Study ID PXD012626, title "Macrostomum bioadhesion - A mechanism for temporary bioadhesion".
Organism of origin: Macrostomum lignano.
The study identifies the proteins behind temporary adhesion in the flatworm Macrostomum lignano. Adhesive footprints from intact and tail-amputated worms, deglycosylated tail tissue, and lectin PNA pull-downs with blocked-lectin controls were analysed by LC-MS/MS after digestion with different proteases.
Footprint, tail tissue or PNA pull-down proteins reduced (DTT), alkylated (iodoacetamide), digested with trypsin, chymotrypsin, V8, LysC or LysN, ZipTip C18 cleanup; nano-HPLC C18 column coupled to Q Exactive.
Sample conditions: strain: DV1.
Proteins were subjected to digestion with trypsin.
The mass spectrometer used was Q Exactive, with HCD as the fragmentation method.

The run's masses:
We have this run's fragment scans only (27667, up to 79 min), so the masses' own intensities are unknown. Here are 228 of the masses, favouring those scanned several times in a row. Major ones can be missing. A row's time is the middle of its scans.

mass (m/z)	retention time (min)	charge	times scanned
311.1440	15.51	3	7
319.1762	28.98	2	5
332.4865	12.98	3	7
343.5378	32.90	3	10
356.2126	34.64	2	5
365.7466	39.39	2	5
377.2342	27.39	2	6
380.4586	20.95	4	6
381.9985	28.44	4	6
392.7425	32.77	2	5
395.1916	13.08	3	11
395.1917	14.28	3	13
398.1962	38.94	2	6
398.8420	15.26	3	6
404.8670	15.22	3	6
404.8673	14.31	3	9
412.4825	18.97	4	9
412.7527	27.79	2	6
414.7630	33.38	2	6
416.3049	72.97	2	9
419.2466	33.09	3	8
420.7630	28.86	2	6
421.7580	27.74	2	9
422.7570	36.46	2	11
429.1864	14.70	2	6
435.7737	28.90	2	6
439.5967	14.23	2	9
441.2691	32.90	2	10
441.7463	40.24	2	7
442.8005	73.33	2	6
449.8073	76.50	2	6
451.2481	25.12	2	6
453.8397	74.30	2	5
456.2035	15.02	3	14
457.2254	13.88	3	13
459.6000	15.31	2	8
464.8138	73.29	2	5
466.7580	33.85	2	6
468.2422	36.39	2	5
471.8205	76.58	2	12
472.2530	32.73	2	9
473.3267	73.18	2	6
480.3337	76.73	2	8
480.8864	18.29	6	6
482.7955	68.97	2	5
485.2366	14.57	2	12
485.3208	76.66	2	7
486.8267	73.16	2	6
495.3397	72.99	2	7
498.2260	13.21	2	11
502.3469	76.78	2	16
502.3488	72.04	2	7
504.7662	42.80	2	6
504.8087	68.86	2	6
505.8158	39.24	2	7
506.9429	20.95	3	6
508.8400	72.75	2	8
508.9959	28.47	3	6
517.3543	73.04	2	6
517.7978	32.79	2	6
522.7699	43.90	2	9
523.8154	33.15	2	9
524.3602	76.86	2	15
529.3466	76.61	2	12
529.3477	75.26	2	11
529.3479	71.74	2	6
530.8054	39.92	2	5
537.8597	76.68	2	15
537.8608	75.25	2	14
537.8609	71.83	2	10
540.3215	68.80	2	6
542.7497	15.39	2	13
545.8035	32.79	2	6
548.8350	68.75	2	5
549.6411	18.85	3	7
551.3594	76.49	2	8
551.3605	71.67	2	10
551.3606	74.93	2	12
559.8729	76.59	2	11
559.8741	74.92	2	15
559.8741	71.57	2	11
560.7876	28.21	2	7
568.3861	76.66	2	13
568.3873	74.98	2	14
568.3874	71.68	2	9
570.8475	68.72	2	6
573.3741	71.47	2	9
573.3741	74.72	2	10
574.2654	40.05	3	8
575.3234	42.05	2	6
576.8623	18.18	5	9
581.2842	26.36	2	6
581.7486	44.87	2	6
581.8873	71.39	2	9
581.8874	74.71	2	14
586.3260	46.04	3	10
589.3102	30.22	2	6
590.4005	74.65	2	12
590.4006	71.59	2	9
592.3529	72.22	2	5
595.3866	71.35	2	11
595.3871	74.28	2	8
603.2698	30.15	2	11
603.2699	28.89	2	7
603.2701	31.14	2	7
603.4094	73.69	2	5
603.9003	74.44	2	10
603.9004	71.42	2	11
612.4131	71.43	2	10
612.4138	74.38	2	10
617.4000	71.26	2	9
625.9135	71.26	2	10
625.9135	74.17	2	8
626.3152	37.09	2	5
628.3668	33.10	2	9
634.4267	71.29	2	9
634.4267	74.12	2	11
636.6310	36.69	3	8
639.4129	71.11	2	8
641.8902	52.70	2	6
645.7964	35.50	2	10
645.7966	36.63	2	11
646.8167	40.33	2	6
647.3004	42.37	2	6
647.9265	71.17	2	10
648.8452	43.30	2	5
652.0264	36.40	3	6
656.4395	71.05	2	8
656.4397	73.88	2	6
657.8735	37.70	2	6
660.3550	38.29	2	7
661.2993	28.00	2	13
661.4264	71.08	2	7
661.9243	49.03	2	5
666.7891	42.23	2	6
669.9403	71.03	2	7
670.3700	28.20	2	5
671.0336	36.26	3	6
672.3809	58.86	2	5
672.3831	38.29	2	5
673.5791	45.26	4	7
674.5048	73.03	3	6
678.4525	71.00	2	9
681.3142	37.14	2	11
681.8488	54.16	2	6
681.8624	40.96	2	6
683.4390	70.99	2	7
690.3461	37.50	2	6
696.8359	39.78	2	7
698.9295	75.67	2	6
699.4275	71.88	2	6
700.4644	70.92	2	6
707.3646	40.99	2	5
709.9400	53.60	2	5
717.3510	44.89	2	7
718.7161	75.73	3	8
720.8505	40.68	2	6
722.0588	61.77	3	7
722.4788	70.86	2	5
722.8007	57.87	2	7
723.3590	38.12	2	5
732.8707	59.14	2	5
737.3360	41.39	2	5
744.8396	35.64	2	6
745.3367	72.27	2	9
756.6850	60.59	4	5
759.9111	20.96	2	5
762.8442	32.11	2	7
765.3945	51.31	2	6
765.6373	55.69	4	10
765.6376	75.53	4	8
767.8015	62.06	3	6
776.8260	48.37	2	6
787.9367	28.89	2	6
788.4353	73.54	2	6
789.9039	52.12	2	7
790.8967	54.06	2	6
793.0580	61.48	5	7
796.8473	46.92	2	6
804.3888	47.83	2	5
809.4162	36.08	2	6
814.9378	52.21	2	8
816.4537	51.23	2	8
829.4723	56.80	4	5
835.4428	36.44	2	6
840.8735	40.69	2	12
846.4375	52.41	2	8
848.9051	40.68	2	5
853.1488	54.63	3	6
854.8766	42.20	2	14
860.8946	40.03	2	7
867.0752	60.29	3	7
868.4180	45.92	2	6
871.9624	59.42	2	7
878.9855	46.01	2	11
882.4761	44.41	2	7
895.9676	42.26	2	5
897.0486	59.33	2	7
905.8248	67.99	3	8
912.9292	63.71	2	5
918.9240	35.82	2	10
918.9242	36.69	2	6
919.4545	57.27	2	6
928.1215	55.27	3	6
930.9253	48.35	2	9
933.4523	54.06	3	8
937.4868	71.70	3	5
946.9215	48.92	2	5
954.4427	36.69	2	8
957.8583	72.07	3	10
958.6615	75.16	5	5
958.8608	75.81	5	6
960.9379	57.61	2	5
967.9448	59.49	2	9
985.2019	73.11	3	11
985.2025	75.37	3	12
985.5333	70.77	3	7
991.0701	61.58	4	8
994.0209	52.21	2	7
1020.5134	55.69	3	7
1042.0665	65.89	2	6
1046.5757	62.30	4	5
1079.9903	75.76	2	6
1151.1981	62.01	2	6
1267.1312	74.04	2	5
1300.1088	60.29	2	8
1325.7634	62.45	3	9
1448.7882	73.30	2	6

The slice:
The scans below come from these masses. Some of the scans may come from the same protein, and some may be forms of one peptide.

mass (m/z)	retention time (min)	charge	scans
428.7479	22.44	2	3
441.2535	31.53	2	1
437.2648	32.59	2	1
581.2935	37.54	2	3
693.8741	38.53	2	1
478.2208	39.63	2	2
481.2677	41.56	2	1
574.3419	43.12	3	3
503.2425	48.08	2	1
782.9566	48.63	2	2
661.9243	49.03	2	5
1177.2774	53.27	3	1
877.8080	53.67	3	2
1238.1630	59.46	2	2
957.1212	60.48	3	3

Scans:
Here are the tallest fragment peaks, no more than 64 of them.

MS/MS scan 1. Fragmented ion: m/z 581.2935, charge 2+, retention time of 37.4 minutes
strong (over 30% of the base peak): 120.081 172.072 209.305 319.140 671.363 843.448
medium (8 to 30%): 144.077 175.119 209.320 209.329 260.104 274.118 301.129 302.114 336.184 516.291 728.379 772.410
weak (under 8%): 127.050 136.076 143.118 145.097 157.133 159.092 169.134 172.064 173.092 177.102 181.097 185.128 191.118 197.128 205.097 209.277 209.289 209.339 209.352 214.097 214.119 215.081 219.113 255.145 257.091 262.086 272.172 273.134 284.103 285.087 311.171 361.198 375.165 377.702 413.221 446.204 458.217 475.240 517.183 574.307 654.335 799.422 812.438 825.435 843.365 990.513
Fragment annotation: 120.081: immonium F, 671.363: y5, 319.140: b3, 843.448: y7, 172.072: b2, 144.077: a2, 772.410: y6, 302.114: b3-NH3, 175.119: y1, 301.129: b3-H2O, 336.184: y5^2, 177.102: GF-CO internal, 654.335: y5-NH3, 475.240: y3, 311.171: PVN internal, 169.134: PV-CO internal, 825.435: y7-H2O, 191.118: FA-CO internal, 205.097: GF internal, 413.221: y7-H2O^2, 574.307: y4, 361.198: y2, 219.113: FA internal, 377.702: y6-H2O^2, 458.217: y3-NH3, 990.513: y8, 173.092: AT internal, 145.097: AT-CO internal, 197.128: PV internal, 159.092: immonium W, 214.119: VN internal
Best match: NGFATPVNWR (confidence 0.99)

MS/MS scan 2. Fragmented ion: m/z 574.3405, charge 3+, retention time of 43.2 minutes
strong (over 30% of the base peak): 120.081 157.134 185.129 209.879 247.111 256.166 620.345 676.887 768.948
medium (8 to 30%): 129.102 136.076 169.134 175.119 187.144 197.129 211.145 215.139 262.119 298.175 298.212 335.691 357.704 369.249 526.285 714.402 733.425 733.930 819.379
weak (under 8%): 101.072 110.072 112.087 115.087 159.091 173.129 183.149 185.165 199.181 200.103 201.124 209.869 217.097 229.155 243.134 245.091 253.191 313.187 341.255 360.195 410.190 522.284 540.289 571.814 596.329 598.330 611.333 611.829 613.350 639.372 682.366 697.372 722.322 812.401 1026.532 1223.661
Fragment annotation: 157.134: a2, 185.129: b2, 620.345: y11^2, 256.166: b3, 768.948: y14^2, 676.887: y12^2, 169.134: PV-CO internal, 357.704: y6^2, 175.119: y1, 215.139: TL internal, 714.402: y6, 197.129: PV internal, 298.212: LAI internal, 733.930: y13^2 M+1, 211.145: LP internal, 526.285: PVTLD internal, 369.249: b4, 298.175: PVT internal, 187.144: TL-CO internal, 733.425: y13^2, 183.149: LP-CO internal, 341.255: a4, 611.829: y11-NH3^2, 522.284: y9^2, 697.372: y6-NH3, 1026.532: y9-NH3, 201.124: VT internal, 613.350: y5, 812.401: y7-NH3, 571.814: y10^2, 112.087: immonium R-NH3, 173.129: VT-CO internal, 596.329: y5-NH3
Best match: ALAILPVTLDTPANRR (confidence 0.99)

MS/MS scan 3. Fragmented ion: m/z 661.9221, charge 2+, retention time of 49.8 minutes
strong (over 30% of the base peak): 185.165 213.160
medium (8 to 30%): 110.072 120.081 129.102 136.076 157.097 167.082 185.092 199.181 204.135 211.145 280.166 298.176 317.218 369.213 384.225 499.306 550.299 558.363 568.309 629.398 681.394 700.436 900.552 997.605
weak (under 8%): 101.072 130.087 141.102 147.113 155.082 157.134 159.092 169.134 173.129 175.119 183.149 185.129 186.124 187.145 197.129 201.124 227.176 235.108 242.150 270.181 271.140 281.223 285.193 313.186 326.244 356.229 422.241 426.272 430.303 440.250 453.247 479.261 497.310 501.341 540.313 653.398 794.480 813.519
Fragment annotation: 213.160: b2, 185.165: a2, 997.605: y11, 185.092: PS internal, 129.102: y1-H2O, 700.436: y8, 204.135: y2, 157.097: PS-CO internal, 280.166: IPS-H2O internal, 499.306: y11^2, 629.398: y7, 317.218: y3, 298.176: IPS internal, 558.363: y6, 167.082: PS-H2O internal, 900.552: y10, 369.213: PSIA internal, 199.181: LI-CO internal, 211.145: IP internal, 173.129: SI-CO internal, 813.519: y9, 147.113: y1, 430.303: y4, 183.149: IP-CO internal, 271.140: AAGA internal, 130.087: y1-NH3, 313.186: IAAG internal, 440.250: PSIAA internal, 326.244: b3, 227.176: LI internal, 201.124: SI internal, 186.124: y2-H2O, 242.150: GAI internal, 501.341: y5, 185.129: IA internal, 157.134: IA-CO internal
Best match: VLIPSIAAGAIIGK (confidence 0.75) or ILVPSIAAGAIIGK (confidence 0.25)

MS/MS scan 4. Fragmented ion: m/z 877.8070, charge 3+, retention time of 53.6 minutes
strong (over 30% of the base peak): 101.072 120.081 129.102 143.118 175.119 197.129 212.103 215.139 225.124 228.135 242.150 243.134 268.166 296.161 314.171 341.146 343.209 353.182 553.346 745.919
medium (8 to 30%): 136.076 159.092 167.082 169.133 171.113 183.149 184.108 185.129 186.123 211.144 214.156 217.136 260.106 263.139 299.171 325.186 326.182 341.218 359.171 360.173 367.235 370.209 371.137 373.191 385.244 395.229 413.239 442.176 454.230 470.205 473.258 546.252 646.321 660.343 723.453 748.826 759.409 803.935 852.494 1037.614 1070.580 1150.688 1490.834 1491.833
Fragment annotation: 215.139: a2, 243.134: b2, 314.171: b3, 553.346: y5, 745.919: y14^2, 343.209: y3, 242.150: QL internal, 143.118: AV-CO internal, 225.124: b2-H2O, 341.146: PNE internal, 268.166: GLP internal, 296.161: b3-H2O, 175.119: y1, 212.103: PN internal, 101.072: immonium Q, 228.135: VQ internal, 723.453: y7, 299.171: AVQ internal, 1037.614: y10, 1491.833: y14 M+1, 1490.834: y14, 171.113: AV internal, 373.191: LQM internal, 370.209: QLQ internal, 852.494: y8, 214.156: QL-CO internal, 184.108: PN-CO internal, 395.229: b4-H2O, 413.239: b4, 326.182: y3-NH3, 1150.688: y11, 385.244: a4, 183.149: LP-CO internal, 260.106: QM internal, 211.144: LP internal, 185.129: LA internal, 454.230: PNEI internal, 186.123: GK internal, 341.218: VQL internal
Best match: ELAVQLQMLDPNEIGKEGLPLPAR (confidence 0.90)

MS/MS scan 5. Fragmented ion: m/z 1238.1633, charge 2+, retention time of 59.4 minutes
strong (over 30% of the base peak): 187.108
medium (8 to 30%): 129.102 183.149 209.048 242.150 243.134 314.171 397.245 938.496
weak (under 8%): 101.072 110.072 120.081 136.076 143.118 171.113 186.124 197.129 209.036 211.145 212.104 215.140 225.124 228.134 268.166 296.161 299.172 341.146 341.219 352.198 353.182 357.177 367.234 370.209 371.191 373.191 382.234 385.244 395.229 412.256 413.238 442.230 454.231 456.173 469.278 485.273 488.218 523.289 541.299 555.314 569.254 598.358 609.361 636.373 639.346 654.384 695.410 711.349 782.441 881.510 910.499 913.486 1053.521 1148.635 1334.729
Compared with scan 4, the neutral mass is about 156.09 Da lighter. Recurring here: that scan's b2, b3 and b4. Moved by the same mass: that scan's y10 to 881.510 (y9 here), y14 to 1334.729 (y13 here).
Fragment annotation: 187.108: y2, 314.171: b3, 183.149: LP-CO internal, 243.134: b2, 397.245: y4, 242.150: QL internal, 296.161: b3-H2O, 215.140: a2, 228.134: VQ internal, 341.146: PNE internal, 299.172: AVQ internal, 395.229: b4-H2O, 268.166: GLP internal, 370.209: QLQ internal, 541.299: b5, 523.289: b5-H2O, 143.118: AV-CO internal, 211.145: LP internal, 654.384: b6, 413.238: b4, 454.231: PNEI internal, 412.256: LAVQ internal, 636.373: b6-H2O, 225.124: b2-H2O, 101.072: immonium Q, 881.510: y9, 171.113: AV internal, 456.173: DPNE internal, 1334.729: y13, 212.104: PN internal, 385.244: a4, 488.218: QMLD internal, 373.191: LQM internal, 639.346: PNEIGK internal, 782.441: b7, 186.124: GK internal, 341.219: VQL internal, 913.486: b8, 469.278: VQLQ internal, 357.177: NEI internal
Best match: ELAVQLQMLDPNEIGKEGLPLPA (confidence 0.99)

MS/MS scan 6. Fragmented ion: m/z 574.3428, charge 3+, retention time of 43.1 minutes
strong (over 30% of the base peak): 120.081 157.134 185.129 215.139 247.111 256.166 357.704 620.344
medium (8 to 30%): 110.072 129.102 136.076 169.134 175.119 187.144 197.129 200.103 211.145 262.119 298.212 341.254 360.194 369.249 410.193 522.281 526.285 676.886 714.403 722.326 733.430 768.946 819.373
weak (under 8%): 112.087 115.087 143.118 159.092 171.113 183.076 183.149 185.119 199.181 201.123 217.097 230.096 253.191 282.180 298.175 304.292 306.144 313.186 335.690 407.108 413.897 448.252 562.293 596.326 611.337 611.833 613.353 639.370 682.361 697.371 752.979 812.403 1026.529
Same precursor as scan 2 and at about the same time. Recurring here: that scan's y5, y6, y6^2, y9^2, y11^2, y12^2, y13^2 and y14^2.
Fragment annotation: 157.134: a2, 185.129: b2, 620.344: y11^2, 256.166: b3, 215.139: TL internal, 357.704: y6^2, 175.119: y1, 768.946: y14^2, 169.134: PV-CO internal, 676.886: y12^2, 197.129: PV internal, 187.144: TL-CO internal, 211.145: LP internal, 714.403: y6, 733.430: y13^2, 298.212: LAI internal, 369.249: b4, 341.254: a4, 526.285: PVTLD internal, 522.281: y9^2, 298.175: PVT internal, 183.149: LP-CO internal, 613.353: y5, 112.087: immonium R-NH3, 611.833: y11-NH3^2, 201.123: VT internal, 812.403: y7-NH3, 697.371: y6-NH3, 596.326: y5-NH3, 611.337: y11-H2O^2, 1026.529: y9-NH3
Best match: ALAILPVTLDTPANRR (confidence 0.99)
Probable second peptide in the scan: AQIAAYLGLPC[+57.0215]NSVSR/3 at m/z 573.97, with 200.103: b2, 313.186: b3, 448.252: y4, 562.293: y5, 722.326: y6, 819.373: y7

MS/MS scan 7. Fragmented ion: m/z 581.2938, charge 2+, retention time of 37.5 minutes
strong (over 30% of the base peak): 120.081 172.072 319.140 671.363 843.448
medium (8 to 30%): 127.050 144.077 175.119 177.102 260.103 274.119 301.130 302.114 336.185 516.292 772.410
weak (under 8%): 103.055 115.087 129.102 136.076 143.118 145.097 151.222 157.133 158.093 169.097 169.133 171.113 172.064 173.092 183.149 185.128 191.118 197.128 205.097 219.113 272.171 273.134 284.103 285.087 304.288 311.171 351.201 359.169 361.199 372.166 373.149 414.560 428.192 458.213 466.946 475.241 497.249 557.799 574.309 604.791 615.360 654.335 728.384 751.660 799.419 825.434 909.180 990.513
The same precursor as scan 1 and at about the same time. Recurring here: scan 1's y2, y3, y4, y5, y5^2, y6, y7 and y8.
Fragment annotation: 120.081: immonium F, 671.363: y5, 319.140: b3, 843.448: y7, 172.072: b2, 772.410: y6, 144.077: a2, 302.114: b3-NH3, 175.119: y1, 301.130: b3-H2O, 336.185: y5^2, 177.102: GF-CO internal, 169.133: PV-CO internal, 654.335: y5-NH3, 197.128: PV internal, 173.092: AT internal, 311.171: PVN internal, 458.213: y3-NH3, 191.118: FA-CO internal, 158.093: y1-NH3, 574.309: y4, 205.097: GF internal, 825.434: y7-H2O, 361.199: y2, 475.241: y3, 990.513: y8, 497.249: PVNW internal, 219.113: FA internal, 145.097: AT-CO internal, 373.149: b4-NH3, 372.166: b4-H2O
Best match: NGFATPVNWR (confidence 0.99)

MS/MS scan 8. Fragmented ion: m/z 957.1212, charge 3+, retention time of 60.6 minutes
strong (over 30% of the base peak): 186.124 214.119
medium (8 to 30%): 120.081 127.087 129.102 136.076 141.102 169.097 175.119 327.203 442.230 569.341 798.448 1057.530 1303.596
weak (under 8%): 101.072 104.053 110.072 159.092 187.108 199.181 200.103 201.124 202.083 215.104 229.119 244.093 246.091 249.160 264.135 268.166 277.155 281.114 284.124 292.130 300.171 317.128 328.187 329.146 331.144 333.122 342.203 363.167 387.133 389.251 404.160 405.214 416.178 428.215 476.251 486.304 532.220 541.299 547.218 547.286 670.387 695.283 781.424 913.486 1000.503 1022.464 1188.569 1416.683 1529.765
Fragment annotation: none
Best match: none found

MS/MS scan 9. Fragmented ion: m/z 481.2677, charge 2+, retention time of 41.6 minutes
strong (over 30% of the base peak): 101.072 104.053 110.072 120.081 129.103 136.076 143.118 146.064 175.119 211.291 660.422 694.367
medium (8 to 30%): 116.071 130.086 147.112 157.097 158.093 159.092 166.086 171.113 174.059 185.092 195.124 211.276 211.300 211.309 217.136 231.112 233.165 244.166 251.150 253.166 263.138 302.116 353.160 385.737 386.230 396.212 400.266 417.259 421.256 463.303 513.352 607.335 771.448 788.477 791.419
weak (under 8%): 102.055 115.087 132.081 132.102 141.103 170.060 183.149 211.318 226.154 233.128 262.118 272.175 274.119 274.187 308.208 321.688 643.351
Fragment annotation: 120.081: immonium F, 104.053: immonium M, 129.103: y1-H2O, 101.072: immonium Q, 146.064: a1, 660.422: y5, 513.352: y4, 386.230: y6-NH3^2, 174.059: b1, 244.166: y2, 788.477: y6, 400.266: y3, 147.112: y1, 771.448: y6-NH3, 302.116: b2, 130.086: y1-NH3, 417.259: FLR internal, 226.154: y2-H2O, 274.119: a2
Best match: [+42.0106]-MQFLRPK (confidence 0.95)

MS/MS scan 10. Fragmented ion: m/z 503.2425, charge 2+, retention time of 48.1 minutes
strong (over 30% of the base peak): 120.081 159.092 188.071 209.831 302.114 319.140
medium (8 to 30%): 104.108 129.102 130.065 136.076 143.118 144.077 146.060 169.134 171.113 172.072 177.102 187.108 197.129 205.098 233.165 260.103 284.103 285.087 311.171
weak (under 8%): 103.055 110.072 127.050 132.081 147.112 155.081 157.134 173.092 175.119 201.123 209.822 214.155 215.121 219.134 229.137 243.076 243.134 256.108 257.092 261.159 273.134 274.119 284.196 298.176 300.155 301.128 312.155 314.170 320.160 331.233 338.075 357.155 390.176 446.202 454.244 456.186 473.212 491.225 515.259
Compared with scan 1, this peptide measures about 156.10 Da lighter. Recurring here: scan 1's b2 and b3. Shifted by that mass: scan 1's y2 to 205.098 (y1 here), y5 to 515.259 (y4 here).
Fragment annotation: 120.081: immonium F, 319.140: b3, 159.092: immonium W, 302.114: b3-NH3, 205.098: y1, 311.171: PVN internal, 172.072: b2, 144.077: a2, 473.212: b5-H2O, 515.259: y4, 390.176: b4, 301.128: b3-H2O, 491.225: b5, 298.176: TPV internal, 320.160: FAT internal
Best match: NGFATPVNW (confidence 0.98)

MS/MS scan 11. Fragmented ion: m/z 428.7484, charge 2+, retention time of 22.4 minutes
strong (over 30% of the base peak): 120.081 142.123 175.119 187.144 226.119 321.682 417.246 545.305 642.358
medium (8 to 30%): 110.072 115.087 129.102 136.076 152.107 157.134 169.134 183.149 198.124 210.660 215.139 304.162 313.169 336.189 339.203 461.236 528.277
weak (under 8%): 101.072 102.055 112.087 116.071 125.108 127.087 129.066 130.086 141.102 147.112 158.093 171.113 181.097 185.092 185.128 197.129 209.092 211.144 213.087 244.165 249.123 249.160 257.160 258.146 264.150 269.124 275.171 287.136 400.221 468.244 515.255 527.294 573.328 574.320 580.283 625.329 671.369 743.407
Fragment annotation: 642.358: y5, 321.682: y5^2, 187.144: a2, 175.119: y1, 545.305: y4, 226.119: PQ internal, 417.246: y3, 215.139: b2, 313.169: y5-NH3^2, 528.277: y4-NH3, 198.124: PQ-CO internal, 304.162: y2, 339.203: PQI internal, 527.294: y4-H2O, 158.093: y1-NH3, 101.072: immonium Q, 287.136: y2-NH3, 743.407: y6, 197.129: b2-H2O, 264.150: y4-H2O^2, 625.329: y5-NH3, 400.221: y3-NH3, 112.087: immonium R-NH3, 102.055: immonium E, 468.244: PQIE internal
Best match: ITPQIER (confidence 0.98)

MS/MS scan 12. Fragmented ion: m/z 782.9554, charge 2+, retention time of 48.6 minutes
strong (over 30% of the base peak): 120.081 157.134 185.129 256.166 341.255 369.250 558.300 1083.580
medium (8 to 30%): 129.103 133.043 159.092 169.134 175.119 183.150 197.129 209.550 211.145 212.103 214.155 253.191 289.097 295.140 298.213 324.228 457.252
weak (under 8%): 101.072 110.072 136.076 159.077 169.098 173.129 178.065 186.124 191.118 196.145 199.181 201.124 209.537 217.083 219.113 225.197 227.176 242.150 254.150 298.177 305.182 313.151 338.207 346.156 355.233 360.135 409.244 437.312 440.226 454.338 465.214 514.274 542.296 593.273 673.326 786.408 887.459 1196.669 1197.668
Against scan 2, this peptide measures about 156.10 Da lighter. Recurring here: scan 2's b2, b3, b4 and y1. Shifted by that mass, divided by the ion's charge: that scan's y5 to 457.252 (y4 here), y6 to 558.300 (y5 here), y11^2 to 542.296 (y10^2 here).
Fragment annotation: 256.166: b3, 185.129: b2, 157.134: a2, 369.250: b4, 1083.580: y10, 558.300: y5, 341.255: a4, 298.213: LAI internal, 169.134: PV-CO internal, 211.145: LP internal, 197.129: PV internal, 183.150: LP-CO internal, 457.252: y4, 324.228: ILP internal, 175.119: y1, 887.459: y8, 199.181: IL-CO internal, 173.129: VT-CO internal, 298.177: PVT internal, 440.226: y4-NH3, 673.326: y6, 217.083: DT internal, 1197.668: y11 M+1, 227.176: IL internal, 1196.669: y11, 169.098: PA internal, 542.296: y10^2, 201.124: VT internal, 786.408: y7
Best match: ALAILPVTLDTPANR (confidence 0.99)

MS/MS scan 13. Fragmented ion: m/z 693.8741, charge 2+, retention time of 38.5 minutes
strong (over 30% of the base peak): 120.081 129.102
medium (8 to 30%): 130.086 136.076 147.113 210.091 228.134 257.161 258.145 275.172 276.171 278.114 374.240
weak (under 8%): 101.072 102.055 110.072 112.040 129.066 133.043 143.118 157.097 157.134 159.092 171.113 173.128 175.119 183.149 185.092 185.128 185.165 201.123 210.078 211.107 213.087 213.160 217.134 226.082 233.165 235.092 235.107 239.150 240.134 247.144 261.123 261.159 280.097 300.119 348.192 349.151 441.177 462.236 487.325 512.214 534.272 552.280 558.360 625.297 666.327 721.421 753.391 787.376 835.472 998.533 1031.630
Fragment annotation: 129.102: y1-H2O, 120.081: immonium F, 258.145: y2-NH3, 136.076: immonium Y, 257.161: y2-H2O, 374.240: y3, 147.113: y1, 130.086: y1-NH3, 275.172: y2, 101.072: immonium Q, 349.151: NYA internal, 998.533: y8, 512.214: YNYA internal, 462.236: NYAI internal, 441.177: YNY internal, 487.325: y4, 534.272: b4-H2O, 666.327: b5, 721.421: y6, 552.280: b4, 835.472: y7, 348.192: YAI internal, 261.123: b2, 558.360: y5
Best match: [+42.0106]-AFKYNYAIVQK (confidence 0.99)

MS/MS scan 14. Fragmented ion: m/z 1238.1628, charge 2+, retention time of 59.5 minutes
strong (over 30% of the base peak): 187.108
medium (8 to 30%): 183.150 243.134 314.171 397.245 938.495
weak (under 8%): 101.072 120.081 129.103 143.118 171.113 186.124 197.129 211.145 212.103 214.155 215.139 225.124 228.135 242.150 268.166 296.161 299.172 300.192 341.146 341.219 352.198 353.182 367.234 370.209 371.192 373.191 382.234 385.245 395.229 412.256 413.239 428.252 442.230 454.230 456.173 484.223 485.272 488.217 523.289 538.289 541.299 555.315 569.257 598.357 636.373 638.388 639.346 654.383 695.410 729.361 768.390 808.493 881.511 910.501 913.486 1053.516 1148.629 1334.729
Same precursor as scan 5 and at about the same time. Shared peaks include that scan's b4, b5, b6, b8, y2, y4, y9 and y13.
Fragment annotation: 187.108: y2, 314.171: b3, 183.150: LP-CO internal, 243.134: b2, 397.245: y4, 395.229: b4-H2O, 215.139: a2, 341.146: PNE internal, 228.135: VQ internal, 296.161: b3-H2O, 370.209: QLQ internal, 299.172: AVQ internal, 242.150: QL internal, 541.299: b5, 268.166: GLP internal, 413.239: b4, 143.118: AV-CO internal, 454.230: PNEI internal, 211.145: LP internal, 412.256: LAVQ internal, 523.289: b5-H2O, 654.383: b6, 1334.729: y13, 225.124: b2-H2O, 881.511: y9, 636.373: b6-H2O, 171.113: AV internal, 101.072: immonium Q, 456.173: DPNE internal, 385.245: a4, 373.191: LQM internal, 212.103: PN internal, 639.346: PNEIGK internal, 214.155: QL-CO internal, 913.486: b8, 300.192: y3, 186.124: GK internal, 341.219: VQL internal, 428.252: EIGK internal, 488.217: QMLD internal
Best match: ELAVQLQMLDPNEIGKEGLPLPA (confidence 0.99)

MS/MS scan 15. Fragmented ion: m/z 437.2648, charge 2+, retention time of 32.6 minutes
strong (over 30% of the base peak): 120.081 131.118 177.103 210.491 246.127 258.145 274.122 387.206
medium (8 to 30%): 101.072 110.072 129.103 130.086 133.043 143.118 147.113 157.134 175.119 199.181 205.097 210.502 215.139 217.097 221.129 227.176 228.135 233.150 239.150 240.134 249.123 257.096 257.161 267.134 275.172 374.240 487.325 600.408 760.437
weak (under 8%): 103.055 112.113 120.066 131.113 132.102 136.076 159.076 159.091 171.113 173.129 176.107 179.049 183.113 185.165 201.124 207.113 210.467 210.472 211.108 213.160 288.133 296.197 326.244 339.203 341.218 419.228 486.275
Fragment annotation: 274.122: b2, 258.145: y2-NH3, 387.206: b3, 246.127: a2, 129.103: y1-H2O, 257.161: y2-H2O, 374.240: y3, 275.172: y2, 147.113: y1, 130.086: y1-NH3, 487.325: y4, 600.408: y5, 133.043: immonium C(cam), 760.437: y6, 101.072: immonium Q, 341.218: LVQ internal, 326.244: LLV internal, 486.275: C[+57.0215]LLV internal
Best match: LC[+57.0215]LLVQK (confidence 0.99)

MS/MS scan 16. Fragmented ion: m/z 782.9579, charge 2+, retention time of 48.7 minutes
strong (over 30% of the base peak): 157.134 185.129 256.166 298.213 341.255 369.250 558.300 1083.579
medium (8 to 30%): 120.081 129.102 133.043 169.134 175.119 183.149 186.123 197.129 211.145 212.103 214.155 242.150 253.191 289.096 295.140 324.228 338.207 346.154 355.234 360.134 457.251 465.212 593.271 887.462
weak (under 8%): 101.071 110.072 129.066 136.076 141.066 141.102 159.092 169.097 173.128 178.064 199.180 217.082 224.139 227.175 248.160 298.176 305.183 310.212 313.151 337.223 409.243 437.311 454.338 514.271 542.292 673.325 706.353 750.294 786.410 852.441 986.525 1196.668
The same precursor as scan 12 and at about the same time. Recurring here: scan 12's y4, y5, y6, y7, y8, y10, y10^2 and y11.
Fragment annotation: 256.166: b3, 185.129: b2, 1083.579: y10, 157.134: a2, 369.250: b4, 558.300: y5, 298.213: LAI internal, 341.255: a4, 169.134: PV-CO internal, 197.129: PV internal, 211.145: LP internal, 324.228: ILP internal, 183.149: LP-CO internal, 457.251: y4, 175.119: y1, 887.462: y8, 1196.668: y11, 673.325: y6, 298.176: PVT internal, 169.097: PA internal, 217.082: DT internal, 310.212: LPV internal, 227.175: IL internal, 786.410: y7, 542.292: y10^2, 986.525: y9, 199.180: IL-CO internal, 141.102: PA-CO internal
Best match: ALAILPVTLDTPANR (confidence 0.99)

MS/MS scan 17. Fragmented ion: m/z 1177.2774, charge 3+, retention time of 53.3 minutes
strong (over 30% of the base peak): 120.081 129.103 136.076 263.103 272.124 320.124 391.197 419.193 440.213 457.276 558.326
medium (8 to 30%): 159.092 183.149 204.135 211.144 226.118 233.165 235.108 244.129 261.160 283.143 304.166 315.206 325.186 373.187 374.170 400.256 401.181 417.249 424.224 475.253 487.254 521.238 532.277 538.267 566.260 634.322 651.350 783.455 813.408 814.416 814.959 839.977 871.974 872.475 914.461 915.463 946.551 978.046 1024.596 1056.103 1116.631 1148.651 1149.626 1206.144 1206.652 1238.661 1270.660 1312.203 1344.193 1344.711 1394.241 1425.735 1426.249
Fragment annotation: none
Best match: unknown

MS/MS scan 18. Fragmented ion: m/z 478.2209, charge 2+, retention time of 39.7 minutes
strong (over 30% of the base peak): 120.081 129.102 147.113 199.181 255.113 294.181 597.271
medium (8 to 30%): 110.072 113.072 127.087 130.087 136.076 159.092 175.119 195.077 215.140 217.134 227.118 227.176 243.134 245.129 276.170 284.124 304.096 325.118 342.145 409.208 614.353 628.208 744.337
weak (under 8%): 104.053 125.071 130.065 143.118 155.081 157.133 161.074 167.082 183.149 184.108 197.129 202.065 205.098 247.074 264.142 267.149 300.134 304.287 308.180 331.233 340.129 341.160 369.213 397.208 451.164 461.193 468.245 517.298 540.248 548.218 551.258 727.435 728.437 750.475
Fragment annotation: 120.081: immonium F, 294.181: y2, 129.102: y1-H2O, 147.113: y1, 597.271: y5, 130.087: y1-NH3, 304.096: GMD internal, 195.077: b2-NH3, 409.208: y3, 744.337: y6, 276.170: y2-H2O, 342.145: b3-NH3, 451.164: FGMD internal, 104.053: immonium M, 184.108: a2, 540.248: y4, 341.160: b3-H2O, 548.218: PFGMD internal
Best match: NPFGMDFK (confidence 0.99)

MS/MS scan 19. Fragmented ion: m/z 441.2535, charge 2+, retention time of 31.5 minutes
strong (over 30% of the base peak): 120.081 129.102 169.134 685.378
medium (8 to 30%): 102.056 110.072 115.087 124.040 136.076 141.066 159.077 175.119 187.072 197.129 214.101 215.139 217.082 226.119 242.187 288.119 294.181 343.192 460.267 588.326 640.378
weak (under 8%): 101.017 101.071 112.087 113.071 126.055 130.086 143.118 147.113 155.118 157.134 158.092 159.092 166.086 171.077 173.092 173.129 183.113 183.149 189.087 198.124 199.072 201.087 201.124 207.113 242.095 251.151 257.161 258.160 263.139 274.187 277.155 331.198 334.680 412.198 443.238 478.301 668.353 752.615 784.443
Fragment annotation: 169.134: a2, 685.378: y5, 175.119: y1, 343.192: y5^2, 226.119: PQ internal, 197.129: b2, 460.267: y3, 294.181: b3, 588.326: y4, 334.680: y5-NH3^2, 412.198: PQW internal, 198.124: PQ-CO internal, 159.092: immonium W, 274.187: y2, 443.238: y3-NH3, 101.071: immonium Q, 158.092: y1-NH3, 668.353: y5-NH3, 784.443: y6, 257.161: y2-NH3, 112.087: immonium R-NH3
Best match: PVPQWVR (confidence 0.90)

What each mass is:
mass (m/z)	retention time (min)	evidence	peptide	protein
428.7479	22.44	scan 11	ITPQIER	DOMON domain-containing protein (A0A267FPV2)
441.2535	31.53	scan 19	PVPQWVR	-
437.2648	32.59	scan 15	LC[+57.0215]LLVQK	Uncharacterized protein (A0A267EJ58)
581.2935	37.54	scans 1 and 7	NGFATPVNWR	Uncharacterized protein (A0A267ELJ2)
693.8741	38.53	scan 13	[+42.0106]-AFKYNYAIVQK	Uncharacterized protein (A0A267EJ58)
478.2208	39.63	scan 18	NPFGMDFK	DOMON domain-containing protein (A0A267FPV2)
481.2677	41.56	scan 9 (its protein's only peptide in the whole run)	[+42.0106]-MQFLRPK	Solute carrier family 12 member 9 (A0A267FKP6) (rests on one peptide)
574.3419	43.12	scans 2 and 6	ALAILPVTLDTPANRR	Dihydropteridine reductase (A0A1I8JGJ5)
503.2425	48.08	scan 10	NGFATPVNW	Uncharacterized protein (A0A267ELJ2)
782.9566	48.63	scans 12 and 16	ALAILPVTLDTPANR	Dihydropteridine reductase (A0A1I8JGJ5)
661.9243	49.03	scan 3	VLIPSIAAGAIIGK (uncertain)	KH domain-containing protein (A0A1I8IQI4), if the peptide is right
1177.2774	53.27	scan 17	not assigned	-
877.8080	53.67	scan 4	ELAVQLQMLDPNEIGKEGLPLPAR	Uncharacterized protein (A0A267ELJ2)
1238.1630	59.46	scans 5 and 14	ELAVQLQMLDPNEIGKEGLPLPA	Uncharacterized protein (A0A267ELJ2)
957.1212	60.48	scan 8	not assigned	-

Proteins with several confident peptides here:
- Scans 1, 4, 5, 7, 10 and 14: 4 peptides of Uncharacterized protein (BOX15_Mlig004483g1, A0A267ELJ2). These scans cover residues 107-130 and 171-180 of its 218 residues.
- Scans 2, 6, 12 and 16: 2 peptides of Dihydropteridine reductase (A0A1I8JGJ5). These scans cover residues 175-190 of its 1225 residues.
- Scans 11 and 18: 2 peptides of DOMON domain-containing protein (BOX15_Mlig017064g4, A0A267FPV2). These scans cover residues 60-67 and 449-455 of its 641 residues.
- Scans 13 and 15: 2 peptides of Uncharacterized protein (BOX15_Mlig030465g1, A0A267EJ58). These scans cover residues 2-12 and 261-267 of its 281 residues.